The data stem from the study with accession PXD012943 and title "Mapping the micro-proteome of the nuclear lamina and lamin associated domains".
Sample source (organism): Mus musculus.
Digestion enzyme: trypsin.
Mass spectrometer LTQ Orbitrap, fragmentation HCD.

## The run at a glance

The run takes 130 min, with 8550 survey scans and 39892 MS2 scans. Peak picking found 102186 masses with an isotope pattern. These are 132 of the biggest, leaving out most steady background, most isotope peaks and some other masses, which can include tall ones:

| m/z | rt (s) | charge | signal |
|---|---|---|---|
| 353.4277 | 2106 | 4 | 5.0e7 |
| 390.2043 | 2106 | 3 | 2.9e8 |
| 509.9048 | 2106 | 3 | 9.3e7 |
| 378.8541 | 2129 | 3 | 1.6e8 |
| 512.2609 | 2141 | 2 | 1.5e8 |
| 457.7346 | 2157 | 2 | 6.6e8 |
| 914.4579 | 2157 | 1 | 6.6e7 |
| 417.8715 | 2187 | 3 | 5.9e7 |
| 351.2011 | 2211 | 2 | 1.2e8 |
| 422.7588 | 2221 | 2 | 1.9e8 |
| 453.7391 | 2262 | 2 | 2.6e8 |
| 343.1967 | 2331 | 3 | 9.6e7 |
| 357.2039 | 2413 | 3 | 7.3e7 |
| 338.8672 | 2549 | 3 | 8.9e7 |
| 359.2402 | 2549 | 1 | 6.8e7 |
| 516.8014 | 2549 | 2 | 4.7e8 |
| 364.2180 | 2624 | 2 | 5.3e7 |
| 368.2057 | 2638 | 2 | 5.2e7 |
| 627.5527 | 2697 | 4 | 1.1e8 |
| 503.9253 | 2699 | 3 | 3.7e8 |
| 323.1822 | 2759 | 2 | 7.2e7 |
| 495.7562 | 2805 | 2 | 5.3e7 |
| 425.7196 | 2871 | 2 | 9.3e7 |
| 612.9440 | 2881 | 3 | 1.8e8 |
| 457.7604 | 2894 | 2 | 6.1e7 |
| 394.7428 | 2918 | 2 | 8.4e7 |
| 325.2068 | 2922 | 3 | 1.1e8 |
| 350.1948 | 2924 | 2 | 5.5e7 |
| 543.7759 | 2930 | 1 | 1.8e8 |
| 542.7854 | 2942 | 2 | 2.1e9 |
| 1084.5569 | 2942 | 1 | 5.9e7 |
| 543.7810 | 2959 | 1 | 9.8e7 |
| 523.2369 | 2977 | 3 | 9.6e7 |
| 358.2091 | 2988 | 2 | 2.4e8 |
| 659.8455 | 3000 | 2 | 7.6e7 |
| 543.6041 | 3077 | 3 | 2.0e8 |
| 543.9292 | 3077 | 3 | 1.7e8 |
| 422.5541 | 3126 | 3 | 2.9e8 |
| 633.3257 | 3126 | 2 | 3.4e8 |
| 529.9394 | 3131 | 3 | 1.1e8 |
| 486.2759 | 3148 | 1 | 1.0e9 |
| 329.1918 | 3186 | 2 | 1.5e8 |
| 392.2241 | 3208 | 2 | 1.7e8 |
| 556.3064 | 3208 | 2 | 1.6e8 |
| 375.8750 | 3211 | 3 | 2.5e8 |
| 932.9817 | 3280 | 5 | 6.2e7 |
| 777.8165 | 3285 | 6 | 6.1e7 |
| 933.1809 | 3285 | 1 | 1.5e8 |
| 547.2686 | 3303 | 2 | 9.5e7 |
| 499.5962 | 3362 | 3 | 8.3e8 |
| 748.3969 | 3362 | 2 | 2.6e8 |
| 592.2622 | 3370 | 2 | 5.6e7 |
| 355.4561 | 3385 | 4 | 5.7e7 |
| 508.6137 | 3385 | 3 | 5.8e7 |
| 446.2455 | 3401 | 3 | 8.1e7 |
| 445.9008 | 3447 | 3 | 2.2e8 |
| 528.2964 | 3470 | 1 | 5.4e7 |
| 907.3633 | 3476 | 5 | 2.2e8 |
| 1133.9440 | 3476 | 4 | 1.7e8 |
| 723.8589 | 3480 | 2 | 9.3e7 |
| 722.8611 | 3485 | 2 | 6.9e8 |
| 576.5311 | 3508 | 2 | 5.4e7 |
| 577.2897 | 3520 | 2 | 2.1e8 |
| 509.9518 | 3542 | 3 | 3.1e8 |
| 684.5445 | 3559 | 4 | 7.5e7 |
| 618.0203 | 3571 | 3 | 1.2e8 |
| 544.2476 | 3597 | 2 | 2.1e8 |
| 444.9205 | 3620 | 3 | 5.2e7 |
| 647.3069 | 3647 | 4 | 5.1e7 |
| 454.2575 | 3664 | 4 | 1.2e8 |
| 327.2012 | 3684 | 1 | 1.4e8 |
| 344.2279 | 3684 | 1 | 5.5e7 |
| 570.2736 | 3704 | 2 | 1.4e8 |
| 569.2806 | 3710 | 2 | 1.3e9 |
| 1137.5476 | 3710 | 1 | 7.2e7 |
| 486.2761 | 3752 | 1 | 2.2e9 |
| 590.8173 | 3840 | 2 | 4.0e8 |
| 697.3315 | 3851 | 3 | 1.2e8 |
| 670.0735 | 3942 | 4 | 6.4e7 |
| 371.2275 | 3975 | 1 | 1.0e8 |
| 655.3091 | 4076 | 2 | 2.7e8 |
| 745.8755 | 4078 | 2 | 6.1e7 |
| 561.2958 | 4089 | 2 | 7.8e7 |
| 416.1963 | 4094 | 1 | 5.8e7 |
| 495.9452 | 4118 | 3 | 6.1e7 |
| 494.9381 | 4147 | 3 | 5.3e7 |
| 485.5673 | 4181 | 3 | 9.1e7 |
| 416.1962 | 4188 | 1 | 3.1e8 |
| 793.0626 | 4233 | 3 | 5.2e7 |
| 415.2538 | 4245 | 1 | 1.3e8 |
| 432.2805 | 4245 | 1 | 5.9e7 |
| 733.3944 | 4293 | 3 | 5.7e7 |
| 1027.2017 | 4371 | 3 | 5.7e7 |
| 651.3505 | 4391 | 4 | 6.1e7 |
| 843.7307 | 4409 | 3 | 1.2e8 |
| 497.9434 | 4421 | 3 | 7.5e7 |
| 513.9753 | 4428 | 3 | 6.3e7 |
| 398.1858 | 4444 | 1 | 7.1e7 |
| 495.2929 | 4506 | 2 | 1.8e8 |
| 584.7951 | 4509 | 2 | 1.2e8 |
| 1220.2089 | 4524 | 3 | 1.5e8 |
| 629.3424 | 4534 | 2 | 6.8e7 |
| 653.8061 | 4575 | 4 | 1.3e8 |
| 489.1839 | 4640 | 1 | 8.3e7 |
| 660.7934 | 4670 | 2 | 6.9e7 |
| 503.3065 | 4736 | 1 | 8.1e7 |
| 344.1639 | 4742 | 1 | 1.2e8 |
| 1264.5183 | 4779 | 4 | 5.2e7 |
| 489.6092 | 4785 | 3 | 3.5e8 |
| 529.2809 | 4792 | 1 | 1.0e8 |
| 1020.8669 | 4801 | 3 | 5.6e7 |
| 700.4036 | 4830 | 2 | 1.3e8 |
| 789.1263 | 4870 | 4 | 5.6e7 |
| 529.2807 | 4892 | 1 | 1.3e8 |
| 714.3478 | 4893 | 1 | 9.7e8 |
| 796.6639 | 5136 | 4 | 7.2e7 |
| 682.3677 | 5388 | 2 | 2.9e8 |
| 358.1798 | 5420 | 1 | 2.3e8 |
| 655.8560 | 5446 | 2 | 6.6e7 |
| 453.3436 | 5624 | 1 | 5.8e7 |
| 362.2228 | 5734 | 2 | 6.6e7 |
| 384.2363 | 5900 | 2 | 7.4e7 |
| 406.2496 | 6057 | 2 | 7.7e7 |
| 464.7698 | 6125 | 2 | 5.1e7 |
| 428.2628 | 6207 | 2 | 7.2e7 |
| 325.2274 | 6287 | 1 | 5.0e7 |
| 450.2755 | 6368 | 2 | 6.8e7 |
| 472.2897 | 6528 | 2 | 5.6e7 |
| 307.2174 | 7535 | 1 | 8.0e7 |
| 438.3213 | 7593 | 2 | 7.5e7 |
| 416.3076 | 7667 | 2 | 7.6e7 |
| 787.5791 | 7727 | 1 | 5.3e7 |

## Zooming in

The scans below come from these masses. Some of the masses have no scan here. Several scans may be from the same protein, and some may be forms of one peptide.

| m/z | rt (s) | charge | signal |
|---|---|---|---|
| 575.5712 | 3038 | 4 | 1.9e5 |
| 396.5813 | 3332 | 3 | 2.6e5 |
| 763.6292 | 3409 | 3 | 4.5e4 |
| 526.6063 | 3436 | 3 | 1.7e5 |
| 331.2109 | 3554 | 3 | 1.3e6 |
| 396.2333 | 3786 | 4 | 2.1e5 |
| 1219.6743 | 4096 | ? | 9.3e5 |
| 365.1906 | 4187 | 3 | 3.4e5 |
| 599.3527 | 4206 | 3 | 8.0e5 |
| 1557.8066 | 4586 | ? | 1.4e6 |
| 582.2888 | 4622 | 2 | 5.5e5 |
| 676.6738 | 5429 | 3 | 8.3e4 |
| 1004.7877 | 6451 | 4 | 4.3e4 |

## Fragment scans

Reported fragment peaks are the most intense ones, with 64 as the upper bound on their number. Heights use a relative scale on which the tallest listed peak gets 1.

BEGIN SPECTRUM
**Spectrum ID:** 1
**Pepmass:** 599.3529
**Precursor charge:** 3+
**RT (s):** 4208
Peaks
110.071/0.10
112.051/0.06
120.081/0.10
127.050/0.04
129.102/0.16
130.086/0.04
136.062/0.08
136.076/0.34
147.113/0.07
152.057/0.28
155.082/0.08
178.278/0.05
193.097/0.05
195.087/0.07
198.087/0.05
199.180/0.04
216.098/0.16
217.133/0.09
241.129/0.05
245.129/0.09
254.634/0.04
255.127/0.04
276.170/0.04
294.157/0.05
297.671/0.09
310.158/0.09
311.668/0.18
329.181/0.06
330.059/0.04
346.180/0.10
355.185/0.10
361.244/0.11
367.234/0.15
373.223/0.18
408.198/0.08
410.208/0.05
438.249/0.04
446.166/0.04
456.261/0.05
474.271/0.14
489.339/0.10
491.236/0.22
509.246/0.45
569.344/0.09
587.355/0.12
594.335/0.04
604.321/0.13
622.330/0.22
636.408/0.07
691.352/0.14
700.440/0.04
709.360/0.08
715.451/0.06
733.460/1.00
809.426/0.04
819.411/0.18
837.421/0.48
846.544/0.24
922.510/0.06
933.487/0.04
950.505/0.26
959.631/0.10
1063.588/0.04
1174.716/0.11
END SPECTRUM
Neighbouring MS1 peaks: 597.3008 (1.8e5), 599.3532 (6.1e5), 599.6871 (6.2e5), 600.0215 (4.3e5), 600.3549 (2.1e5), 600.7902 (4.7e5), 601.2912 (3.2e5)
Fragment ions: y6 733.46, b8 837.42, b5 509.25, b9 950.51, y7 846.54, b6 622.33, b5-H2O 491.24, b8-H2O 819.41, int PFK 373.22, b6++ 311.67, y1-H2O 129.10, int NT 216.10, y6++ 367.23, int PFKT 474.27, b7-H2O 691.35, b6-H2O 604.32, int PFKTL 587.36, y3 361.24, y10 1174.72, imm. F 120.08, y8 959.63, imm. H 110.07, y4 489.34, b7-H2O++ 346.18, b7++ 355.19, int PF-CO 217.13, int PF 245.13, b7 709.36, b4 408.20, y1 147.11, b2 195.09, y5 636.41, int NTI 329.18, a9 922.51, y6-H2O 715.45, b3 294.16, b8-H2O++ 410.21, int NT-H2O 198.09, a6 594.34, y1-NH3 130.09, a8 809.43, b9-NH3 933.49, int FK 276.17, b5++ 255.13, b10 1063.59
First choice: HGVNTISQIIPFKTLK
How sure: 0.99

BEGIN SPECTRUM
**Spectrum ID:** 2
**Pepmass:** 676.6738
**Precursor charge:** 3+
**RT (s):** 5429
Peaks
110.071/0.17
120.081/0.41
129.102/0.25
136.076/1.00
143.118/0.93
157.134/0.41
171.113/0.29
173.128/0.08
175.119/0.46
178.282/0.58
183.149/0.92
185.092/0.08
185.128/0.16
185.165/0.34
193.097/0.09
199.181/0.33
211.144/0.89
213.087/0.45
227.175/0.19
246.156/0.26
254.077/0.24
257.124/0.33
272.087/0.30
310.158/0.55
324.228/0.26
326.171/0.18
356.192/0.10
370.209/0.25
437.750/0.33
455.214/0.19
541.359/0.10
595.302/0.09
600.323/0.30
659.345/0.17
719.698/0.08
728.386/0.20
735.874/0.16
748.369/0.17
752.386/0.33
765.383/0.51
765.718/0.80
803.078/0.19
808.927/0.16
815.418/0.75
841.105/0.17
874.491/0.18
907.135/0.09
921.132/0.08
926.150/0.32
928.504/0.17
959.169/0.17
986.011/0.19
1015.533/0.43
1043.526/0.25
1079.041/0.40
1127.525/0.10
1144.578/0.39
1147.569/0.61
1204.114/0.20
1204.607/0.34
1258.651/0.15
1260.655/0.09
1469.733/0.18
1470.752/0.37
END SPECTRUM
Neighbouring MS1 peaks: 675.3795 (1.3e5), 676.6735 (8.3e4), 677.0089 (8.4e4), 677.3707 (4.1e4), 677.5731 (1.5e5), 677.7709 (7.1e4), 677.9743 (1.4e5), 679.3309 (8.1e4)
Fragment ions: a2 143.12, y5 815.42, y1 175.12, y7 1015.53, y8 1144.58, y3 600.32, b2 171.11, y2 246.16, y4 728.39, int PDIE 455.21, y11 1469.73, int PDI 326.17, y6 928.50
First choice: GIDSSVPDIESLSQK(bio)AR
How sure: 0.90

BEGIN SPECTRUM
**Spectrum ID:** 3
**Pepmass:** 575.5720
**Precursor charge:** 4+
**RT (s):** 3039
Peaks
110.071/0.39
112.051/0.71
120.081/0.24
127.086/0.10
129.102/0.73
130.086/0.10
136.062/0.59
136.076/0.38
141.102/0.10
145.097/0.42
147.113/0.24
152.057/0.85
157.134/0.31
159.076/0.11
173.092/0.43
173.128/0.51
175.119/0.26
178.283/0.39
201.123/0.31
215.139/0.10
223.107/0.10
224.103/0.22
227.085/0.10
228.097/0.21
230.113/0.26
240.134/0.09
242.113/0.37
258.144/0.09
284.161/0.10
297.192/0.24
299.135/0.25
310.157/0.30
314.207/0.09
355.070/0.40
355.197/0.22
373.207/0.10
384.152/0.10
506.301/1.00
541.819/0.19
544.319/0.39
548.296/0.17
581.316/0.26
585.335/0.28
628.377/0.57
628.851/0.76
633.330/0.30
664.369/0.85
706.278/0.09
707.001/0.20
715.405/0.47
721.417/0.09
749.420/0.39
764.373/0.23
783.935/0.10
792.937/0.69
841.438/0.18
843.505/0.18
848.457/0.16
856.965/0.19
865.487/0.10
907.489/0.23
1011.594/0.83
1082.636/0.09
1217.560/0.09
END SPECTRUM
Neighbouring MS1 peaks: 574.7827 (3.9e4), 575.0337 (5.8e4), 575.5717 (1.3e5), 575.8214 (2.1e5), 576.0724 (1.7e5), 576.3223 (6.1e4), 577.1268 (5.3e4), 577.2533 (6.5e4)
Fragment ions: y10++ 506.30, y14++ 664.37, y10 1011.59, y13++ 628.85, y1-H2O 129.10, b17++ 792.94, y6 628.38, int SL-CO 173.13, b2 173.09, a2 145.10, y16++ 749.42, b3-H2O 242.11, int SL 201.12, y12++ 585.34, int TQ 230.11, int PAK 297.19, y1 147.11, y19++ 907.49, b4-H2O 355.20, y11++ 541.82, y18++ 856.97, b9-H2O 841.44, y8 843.51, y18-NH3++ 848.46, int AS 159.08, int LT 215.14, y1-NH3 130.09, b17-H2O++ 783.94, b4 373.21, int SGL 258.14, int APA 240.13, y11 1082.64, int SLL 314.21
First choice: ATSLLTQSGLASSAPAKSPGAQKK
How sure: 0.99

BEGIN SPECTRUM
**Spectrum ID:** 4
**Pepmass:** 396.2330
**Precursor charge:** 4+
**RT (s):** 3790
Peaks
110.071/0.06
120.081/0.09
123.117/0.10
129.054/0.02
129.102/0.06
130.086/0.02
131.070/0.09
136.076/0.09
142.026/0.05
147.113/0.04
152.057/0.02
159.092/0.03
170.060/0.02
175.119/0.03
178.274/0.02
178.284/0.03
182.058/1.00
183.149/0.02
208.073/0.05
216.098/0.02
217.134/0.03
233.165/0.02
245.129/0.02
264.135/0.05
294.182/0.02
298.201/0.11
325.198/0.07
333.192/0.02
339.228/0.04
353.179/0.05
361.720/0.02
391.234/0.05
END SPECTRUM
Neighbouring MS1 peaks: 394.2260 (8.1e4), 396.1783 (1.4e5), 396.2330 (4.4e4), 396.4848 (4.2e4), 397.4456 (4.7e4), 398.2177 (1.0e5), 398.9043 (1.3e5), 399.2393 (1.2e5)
Fragment ions: imm. F 120.08, y1-H2O 129.10, imm. H 110.07, y3 391.23, y1 147.11, y1-NH3 130.09, y2 294.18
First choice: KHGVNTISQIIPFK
How sure: 0.60

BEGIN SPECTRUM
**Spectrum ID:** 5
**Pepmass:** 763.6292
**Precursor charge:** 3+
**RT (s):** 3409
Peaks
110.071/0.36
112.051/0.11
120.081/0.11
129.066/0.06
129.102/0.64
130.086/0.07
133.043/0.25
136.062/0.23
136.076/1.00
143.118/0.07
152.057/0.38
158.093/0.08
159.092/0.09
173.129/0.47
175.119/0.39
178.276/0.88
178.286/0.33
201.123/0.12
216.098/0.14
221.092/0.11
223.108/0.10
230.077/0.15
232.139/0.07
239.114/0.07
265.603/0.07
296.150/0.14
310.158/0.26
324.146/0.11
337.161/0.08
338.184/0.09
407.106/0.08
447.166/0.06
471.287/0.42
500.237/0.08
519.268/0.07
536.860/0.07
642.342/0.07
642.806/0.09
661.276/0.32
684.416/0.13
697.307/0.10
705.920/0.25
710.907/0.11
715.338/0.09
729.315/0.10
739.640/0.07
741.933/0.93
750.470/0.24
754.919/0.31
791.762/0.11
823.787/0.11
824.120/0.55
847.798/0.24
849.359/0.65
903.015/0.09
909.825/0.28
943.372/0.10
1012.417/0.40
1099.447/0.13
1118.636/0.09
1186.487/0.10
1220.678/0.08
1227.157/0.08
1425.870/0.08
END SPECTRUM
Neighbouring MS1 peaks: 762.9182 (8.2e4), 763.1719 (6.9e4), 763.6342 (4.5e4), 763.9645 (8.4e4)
Fragment ions: imm. Y 136.08, y6 849.36, y7 1012.42, y1 175.12, imm. H 110.07, y4 661.28, imm. C(cam) 133.04, y8 1099.45, b8 943.37, b6 697.31, y9 1186.49, y2 338.18, b3 337.16, int C(cam)MD 407.11, y1-NH3 158.09, b5-H2O 519.27
First choice: AQHTVC(cam)MDC(cam)SSYSTYC(cam)YR
How sure: 0.99

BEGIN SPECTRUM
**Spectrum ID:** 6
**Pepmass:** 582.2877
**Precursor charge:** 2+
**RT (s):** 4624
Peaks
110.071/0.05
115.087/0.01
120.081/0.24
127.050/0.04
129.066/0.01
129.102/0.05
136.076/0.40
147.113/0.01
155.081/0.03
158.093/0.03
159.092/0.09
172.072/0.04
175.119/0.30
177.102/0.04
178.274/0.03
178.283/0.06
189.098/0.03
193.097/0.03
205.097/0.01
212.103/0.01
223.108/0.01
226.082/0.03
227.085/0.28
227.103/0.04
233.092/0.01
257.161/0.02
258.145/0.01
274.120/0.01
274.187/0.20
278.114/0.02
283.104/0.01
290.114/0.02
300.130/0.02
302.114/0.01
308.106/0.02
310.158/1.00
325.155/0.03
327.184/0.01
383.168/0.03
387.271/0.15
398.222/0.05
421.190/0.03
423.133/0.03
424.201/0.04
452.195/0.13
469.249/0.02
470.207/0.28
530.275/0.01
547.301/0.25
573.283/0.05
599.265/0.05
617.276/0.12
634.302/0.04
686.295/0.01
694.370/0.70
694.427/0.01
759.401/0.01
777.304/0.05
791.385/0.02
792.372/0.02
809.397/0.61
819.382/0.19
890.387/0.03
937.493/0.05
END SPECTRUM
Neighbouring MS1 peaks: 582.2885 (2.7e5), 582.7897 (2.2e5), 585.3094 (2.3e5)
Fragment ions: y5 694.37, y6 809.40, y1 175.12, b2 470.21, y4 547.30, imm. F 120.08, y2 274.19, y3 387.27, b2-H2O 452.20, b3 617.28, prec-H2O++ 573.28, b3-H2O 599.27, b4 777.30, int DFC(cam) 423.13, b5 890.39, y1-NH3 158.09, int FC(cam)L 421.19, y6-H2O 791.39, y2-NH3 257.16, y6-NH3 792.37, int FC(cam) 308.11, int C(cam)L 274.12, y4-NH3 530.28, a1 327.18
First choice: K(bio)DFC(cam)LVR
How sure: 0.90

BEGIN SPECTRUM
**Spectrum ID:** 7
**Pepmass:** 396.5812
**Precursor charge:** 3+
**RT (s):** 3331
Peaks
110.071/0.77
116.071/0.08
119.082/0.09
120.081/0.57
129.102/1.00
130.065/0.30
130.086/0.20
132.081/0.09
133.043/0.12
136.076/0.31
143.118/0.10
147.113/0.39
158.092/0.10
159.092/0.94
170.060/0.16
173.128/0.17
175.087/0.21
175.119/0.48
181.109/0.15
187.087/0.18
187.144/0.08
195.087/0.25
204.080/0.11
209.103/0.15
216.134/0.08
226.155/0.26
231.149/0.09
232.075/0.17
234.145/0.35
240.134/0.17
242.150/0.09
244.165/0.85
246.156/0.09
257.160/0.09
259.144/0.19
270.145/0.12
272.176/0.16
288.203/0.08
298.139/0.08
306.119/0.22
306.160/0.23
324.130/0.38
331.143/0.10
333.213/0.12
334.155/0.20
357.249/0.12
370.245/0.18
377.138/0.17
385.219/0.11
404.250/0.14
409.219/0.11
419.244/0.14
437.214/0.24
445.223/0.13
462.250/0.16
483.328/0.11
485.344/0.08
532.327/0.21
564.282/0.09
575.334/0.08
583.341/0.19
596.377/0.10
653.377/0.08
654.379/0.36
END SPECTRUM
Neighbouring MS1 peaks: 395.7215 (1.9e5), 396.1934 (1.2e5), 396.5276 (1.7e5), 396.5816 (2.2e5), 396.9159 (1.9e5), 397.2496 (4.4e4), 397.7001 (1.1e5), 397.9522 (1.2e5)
Fragment ions: y1-H2O 129.10, imm. W 159.09, y2 244.17, imm. F 120.08, y1 147.11, y2-H2O 226.16, y1-NH3 130.09, b2-NH3 259.14, int IQK 370.25, b3 462.25, b3-NH3 445.22, y3 357.25, int IQKL 483.33, y5-NH3 596.38, y4 485.34, b4 575.33
First choice: KFWIQKLPK
How sure: 0.99

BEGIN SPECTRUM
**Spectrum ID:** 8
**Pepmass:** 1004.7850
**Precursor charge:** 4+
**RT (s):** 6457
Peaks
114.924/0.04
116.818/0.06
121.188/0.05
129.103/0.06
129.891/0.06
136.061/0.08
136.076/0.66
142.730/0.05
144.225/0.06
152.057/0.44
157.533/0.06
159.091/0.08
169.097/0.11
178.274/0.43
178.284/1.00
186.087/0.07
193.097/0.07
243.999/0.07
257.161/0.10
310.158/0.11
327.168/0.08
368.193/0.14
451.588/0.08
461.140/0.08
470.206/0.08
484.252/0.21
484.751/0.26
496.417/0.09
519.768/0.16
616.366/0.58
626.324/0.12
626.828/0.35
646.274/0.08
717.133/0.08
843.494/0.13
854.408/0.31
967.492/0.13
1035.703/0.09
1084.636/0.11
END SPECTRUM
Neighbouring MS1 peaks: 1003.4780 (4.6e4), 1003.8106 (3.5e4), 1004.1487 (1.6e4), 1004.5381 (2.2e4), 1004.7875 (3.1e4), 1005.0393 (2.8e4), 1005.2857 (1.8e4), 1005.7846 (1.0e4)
Fragment ions: y6 616.37, b10++ iso1 626.83, b6 854.41, b7++ iso1 484.75, b7++ 484.25, b8++ 519.77, int PAAQ 368.19, b7 967.49, y9 843.49, b10++ 626.32, y11 1084.64, b2 470.21, int QPT 327.17, y1-H2O 129.10
First choice: K(bio)DSTPVIANVVSLASAPAAQPTANTNSVLQGAVPTVTAK as its M+1 isotope
How sure: 0.35

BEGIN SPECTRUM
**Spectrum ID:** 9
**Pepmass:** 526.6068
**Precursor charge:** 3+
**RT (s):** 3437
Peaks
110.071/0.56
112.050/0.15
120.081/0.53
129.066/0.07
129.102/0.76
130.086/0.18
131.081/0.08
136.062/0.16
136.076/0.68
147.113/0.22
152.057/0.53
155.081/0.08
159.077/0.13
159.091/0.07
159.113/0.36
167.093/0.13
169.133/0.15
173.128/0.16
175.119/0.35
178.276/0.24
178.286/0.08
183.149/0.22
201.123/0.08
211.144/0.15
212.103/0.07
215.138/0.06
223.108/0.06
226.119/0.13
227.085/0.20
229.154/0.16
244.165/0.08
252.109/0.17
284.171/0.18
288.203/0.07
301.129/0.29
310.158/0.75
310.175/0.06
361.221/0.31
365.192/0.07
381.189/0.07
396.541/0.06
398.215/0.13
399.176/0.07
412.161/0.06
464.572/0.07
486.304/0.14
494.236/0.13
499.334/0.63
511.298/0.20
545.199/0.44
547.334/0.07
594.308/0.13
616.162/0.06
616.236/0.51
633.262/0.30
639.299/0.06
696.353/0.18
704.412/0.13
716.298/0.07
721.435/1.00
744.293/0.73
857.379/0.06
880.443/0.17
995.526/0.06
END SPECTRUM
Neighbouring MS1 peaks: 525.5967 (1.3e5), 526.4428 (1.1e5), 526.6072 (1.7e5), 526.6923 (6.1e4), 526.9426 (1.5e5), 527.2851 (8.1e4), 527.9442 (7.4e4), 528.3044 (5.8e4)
Fragment ions: y6 721.44, y1-H2O 129.10, b6 744.29, imm. Y 136.08, imm. H 110.07, b5 616.24, b4 545.20, y6++ 361.22, b2 301.13, y1 147.11, int IP-CO 183.15, y4 511.30, y2 284.17, y1-NH3 130.09, int NH 252.11, int IP 211.14, y6-NH3 704.41, y3 398.22, a6 716.30, y3-NH3 381.19, int LNH 365.19, b7 857.38, b3-H2O 412.16
First choice: HYEDAQIPLLNHK
How sure: 0.99

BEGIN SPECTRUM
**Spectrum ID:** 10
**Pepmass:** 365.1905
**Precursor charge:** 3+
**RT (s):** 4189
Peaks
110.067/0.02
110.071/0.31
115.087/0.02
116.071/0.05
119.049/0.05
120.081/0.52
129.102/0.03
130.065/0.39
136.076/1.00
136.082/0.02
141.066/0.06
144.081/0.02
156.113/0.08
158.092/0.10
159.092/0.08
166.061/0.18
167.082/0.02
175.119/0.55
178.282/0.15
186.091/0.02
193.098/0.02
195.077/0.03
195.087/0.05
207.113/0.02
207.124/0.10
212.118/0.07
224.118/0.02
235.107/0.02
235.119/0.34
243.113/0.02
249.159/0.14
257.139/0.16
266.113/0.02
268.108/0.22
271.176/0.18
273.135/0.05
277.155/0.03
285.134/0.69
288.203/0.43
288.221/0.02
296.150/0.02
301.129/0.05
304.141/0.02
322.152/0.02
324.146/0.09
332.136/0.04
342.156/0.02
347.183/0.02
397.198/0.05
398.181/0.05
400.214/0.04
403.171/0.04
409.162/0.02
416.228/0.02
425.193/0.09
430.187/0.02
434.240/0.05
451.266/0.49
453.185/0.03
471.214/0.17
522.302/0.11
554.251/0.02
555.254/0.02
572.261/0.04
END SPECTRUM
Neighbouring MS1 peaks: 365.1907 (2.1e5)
Fragment ions: imm. Y 136.08, b2 285.13, y1 175.12, imm. F 120.08, y3 451.27, y2 288.20, imm. H 110.07, y2-NH3 271.18, b3 471.21, a2 257.14, int YL-CO 249.16, y4 522.30, y1-NH3 158.09, int HW 324.15, int HWT 425.19, imm. W 159.09, y3-NH3 434.24, b4 572.26, int YL 277.16, int AY 235.11, int AY-CO 207.11, b5++ 322.15, int HW-CO 296.15, b4-H2O 554.25
First choice: FHWTAYLR
How sure: 0.99

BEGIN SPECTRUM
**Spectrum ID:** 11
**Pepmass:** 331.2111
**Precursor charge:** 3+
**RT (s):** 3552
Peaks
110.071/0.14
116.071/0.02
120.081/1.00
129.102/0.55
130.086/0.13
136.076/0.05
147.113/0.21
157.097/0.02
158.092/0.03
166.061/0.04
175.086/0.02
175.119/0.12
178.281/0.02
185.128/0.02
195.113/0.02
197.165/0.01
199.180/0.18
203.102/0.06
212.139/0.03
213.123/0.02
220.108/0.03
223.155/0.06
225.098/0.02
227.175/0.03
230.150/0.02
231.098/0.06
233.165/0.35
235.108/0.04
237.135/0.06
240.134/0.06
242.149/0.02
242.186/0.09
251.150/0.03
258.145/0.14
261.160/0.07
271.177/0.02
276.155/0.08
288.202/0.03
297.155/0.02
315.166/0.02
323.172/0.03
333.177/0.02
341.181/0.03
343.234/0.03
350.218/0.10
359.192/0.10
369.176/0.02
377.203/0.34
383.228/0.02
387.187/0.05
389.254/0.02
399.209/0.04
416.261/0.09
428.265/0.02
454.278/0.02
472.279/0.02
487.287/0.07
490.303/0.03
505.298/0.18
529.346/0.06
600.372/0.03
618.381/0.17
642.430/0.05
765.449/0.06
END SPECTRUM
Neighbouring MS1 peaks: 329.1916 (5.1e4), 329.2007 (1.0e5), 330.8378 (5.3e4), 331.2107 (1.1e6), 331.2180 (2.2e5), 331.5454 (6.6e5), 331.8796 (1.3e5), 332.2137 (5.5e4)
Fragment ions: imm. F 120.08, y1-H2O 129.10, int LF-CO 233.17, y3 377.20, y1 147.11, a2 199.18, y4 505.30, y5 618.38, y2-H2O 258.15, y1-NH3 130.09, y3-H2O 359.19, int LK 242.19, y2 276.16, y4-H2O 487.29, int LF 261.16, y6 765.45, int TE 231.10, int TE-CO 203.10, int FLKT 490.30, int LKT 343.23, b2 227.18, int KT-H2O 212.14, y5-H2O 600.37, int KT 230.15, int LKTE 472.28, y6++ 383.23, int FLK 389.25
First choice: LLFLKTEK
How sure: 0.99
Likely also present: LVHIIGALR (3+, m/z 331.22): y1 175.12, y2 288.20, b3 350.22, y4 416.26, y5 529.35, y6 642.43

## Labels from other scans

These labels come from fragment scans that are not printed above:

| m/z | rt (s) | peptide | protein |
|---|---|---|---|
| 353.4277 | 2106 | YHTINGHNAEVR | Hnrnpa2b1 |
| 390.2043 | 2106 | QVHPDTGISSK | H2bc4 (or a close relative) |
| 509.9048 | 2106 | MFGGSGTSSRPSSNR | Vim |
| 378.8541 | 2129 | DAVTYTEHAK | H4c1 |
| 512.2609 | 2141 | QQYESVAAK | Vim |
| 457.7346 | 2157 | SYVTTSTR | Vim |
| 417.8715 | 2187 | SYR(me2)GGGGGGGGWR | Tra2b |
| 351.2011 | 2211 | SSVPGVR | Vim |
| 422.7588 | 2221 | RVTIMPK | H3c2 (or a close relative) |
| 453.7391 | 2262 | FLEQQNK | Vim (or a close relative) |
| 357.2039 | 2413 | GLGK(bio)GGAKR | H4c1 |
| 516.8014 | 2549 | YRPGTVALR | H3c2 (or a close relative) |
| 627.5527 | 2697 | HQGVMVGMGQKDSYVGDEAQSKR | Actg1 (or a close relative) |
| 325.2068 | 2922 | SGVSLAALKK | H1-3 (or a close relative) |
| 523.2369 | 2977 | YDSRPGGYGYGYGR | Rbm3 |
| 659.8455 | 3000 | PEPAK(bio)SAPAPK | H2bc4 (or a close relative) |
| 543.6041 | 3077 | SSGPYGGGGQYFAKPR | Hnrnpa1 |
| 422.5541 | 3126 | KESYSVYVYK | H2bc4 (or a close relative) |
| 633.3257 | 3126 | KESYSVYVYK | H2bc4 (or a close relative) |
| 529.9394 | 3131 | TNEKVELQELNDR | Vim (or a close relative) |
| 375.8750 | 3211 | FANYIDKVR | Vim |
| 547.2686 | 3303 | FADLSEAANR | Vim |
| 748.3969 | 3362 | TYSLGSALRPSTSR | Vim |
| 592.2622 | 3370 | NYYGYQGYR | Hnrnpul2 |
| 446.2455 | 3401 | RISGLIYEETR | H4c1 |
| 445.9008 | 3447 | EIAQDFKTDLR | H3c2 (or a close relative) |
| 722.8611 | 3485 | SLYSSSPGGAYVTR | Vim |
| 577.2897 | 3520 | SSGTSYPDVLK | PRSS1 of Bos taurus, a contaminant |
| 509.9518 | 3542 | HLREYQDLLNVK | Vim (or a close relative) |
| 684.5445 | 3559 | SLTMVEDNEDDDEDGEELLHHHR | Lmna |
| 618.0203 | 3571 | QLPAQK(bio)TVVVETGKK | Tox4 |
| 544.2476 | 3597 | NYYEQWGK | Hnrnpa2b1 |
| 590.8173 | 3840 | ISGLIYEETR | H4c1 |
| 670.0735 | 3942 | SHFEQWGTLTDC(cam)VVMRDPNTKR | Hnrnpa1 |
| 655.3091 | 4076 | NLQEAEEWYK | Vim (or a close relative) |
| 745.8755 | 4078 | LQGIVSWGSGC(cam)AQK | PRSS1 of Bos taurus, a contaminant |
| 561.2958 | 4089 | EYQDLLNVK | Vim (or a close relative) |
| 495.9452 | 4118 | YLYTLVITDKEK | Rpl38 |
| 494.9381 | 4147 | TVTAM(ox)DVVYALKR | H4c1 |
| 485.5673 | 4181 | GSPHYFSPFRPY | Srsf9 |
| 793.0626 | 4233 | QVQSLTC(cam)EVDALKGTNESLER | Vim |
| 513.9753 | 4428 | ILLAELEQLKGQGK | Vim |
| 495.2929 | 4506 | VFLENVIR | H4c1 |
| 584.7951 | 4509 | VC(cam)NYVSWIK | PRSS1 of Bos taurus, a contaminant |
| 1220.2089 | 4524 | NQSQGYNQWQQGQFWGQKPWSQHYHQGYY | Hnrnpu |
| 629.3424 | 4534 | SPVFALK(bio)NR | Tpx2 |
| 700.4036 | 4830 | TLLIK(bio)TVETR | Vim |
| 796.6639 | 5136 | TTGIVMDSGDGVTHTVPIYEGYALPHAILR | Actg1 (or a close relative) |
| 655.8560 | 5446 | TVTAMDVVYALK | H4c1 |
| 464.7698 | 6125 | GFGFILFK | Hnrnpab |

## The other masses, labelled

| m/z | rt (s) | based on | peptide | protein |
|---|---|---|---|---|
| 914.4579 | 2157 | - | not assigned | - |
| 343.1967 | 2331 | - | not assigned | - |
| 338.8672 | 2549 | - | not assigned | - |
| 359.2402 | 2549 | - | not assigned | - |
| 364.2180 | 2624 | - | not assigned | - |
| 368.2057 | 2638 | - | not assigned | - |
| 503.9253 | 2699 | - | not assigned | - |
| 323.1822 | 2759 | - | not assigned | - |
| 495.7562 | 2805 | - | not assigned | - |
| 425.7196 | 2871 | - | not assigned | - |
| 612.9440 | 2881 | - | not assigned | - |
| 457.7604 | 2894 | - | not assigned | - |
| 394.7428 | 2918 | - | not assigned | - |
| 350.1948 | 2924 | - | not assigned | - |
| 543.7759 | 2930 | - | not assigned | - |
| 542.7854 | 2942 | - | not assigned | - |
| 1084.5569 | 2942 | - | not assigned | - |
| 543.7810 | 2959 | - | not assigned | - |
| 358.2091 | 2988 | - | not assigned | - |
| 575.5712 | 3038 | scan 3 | ATSLLTQSGLASSAPAKSPGAQKK | Rsl1d1 |
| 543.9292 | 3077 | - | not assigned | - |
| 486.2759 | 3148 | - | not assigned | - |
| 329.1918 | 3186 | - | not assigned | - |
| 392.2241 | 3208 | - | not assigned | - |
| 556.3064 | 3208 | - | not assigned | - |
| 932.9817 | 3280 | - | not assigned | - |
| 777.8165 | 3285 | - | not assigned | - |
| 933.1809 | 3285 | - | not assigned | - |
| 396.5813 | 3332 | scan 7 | KFWIQKLPK | Usp3 |
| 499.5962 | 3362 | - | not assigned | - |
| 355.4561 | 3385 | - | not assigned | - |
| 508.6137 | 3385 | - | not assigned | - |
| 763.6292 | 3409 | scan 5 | AQHTVC(cam)MDC(cam)SSYSTYC(cam)YR | Usp3 |
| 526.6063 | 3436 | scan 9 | HYEDAQIPLLNHK | Usp3 |
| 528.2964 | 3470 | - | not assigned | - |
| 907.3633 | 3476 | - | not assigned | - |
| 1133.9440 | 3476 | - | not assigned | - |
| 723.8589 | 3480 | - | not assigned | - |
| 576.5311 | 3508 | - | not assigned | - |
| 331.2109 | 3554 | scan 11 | LLFLKTEK | Rsl1d1 |
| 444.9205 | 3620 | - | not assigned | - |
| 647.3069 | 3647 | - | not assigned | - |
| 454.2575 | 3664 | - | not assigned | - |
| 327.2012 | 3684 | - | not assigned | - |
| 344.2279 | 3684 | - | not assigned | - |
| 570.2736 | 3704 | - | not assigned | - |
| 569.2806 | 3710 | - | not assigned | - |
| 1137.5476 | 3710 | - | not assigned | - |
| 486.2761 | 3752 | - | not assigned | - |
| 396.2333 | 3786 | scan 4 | KHGVNTISQIIPFK (uncertain) | Rsl1d1, if the peptide is right |
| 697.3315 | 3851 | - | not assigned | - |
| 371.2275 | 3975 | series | probably a PEG-type polymer or detergent, in a series 44.026 Da apart in neutral mass | - |
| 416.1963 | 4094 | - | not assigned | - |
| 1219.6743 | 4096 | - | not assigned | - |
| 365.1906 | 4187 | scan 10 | FHWTAYLR | Usp3 |
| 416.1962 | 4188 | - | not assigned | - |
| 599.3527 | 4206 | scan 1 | HGVNTISQIIPFKTLK | Rsl1d1 |
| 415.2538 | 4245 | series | probably a PEG-type polymer or detergent, in a series 44.026 Da apart in neutral mass | - |
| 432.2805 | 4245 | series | probably a PEG-type polymer or detergent, in a series 44.026 Da apart in neutral mass | - |
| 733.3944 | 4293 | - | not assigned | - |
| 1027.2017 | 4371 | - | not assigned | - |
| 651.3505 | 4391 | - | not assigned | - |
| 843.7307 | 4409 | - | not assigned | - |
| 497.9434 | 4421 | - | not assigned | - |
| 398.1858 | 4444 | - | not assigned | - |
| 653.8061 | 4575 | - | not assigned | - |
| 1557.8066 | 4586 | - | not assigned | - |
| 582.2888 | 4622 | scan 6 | K(bio)DFC(cam)LVR | Zmym4 |
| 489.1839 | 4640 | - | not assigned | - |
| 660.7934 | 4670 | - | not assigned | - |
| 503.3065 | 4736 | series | probably a PEG-type polymer or detergent, in a series 44.026 Da apart in neutral mass | - |
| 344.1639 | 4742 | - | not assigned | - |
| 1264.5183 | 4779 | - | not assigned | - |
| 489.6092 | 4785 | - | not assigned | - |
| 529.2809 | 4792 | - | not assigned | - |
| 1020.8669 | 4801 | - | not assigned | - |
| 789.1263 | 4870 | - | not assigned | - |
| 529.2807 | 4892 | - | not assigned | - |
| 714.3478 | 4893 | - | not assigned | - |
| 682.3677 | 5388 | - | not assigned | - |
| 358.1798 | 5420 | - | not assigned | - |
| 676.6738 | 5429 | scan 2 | GIDSSVPDIESLSQK(bio)AR | Rsf1 |
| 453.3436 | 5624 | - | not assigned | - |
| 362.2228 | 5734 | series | probably a PEG-type polymer or detergent, in a series 44.026 Da apart in neutral mass | - |
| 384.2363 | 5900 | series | probably a PEG-type polymer or detergent, in a series 44.026 Da apart in neutral mass | - |
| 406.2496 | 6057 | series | probably a PEG-type polymer or detergent, in a series 44.026 Da apart in neutral mass | - |
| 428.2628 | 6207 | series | probably a PEG-type polymer or detergent, in a series 44.026 Da apart in neutral mass | - |
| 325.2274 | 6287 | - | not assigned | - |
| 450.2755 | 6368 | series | probably a PEG-type polymer or detergent, in a series 44.026 Da apart in neutral mass | - |
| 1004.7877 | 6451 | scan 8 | K(bio)DSTPVIANVVSLASAPAAQPTANTNSVLQGAVPTVTAK as its M+1 isotope (only a guess) | Zmym4, if the peptide is right |
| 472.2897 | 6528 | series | probably a PEG-type polymer or detergent, in a series 44.026 Da apart in neutral mass | - |
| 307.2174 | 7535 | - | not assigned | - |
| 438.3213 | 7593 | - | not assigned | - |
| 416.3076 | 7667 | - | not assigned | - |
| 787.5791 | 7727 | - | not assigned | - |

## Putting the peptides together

- Scans 1, 3 and 11: 3 peptides of Ribosomal L1 domain-containing protein 1 (Rsl1d1, Q8BVY0). These scans cover residues 120-135, 249-256 and 309-332 of its 452 residues. Scan 4 may belong here too.
- Scans 5, 7, 9 and 10: 4 peptides of Ubiquitin carboxyl-terminal hydrolase 3 (Usp3, Q91W36). These scans cover residues 60-72, 80-97, 397-405 and 414-421 of its 520 residues.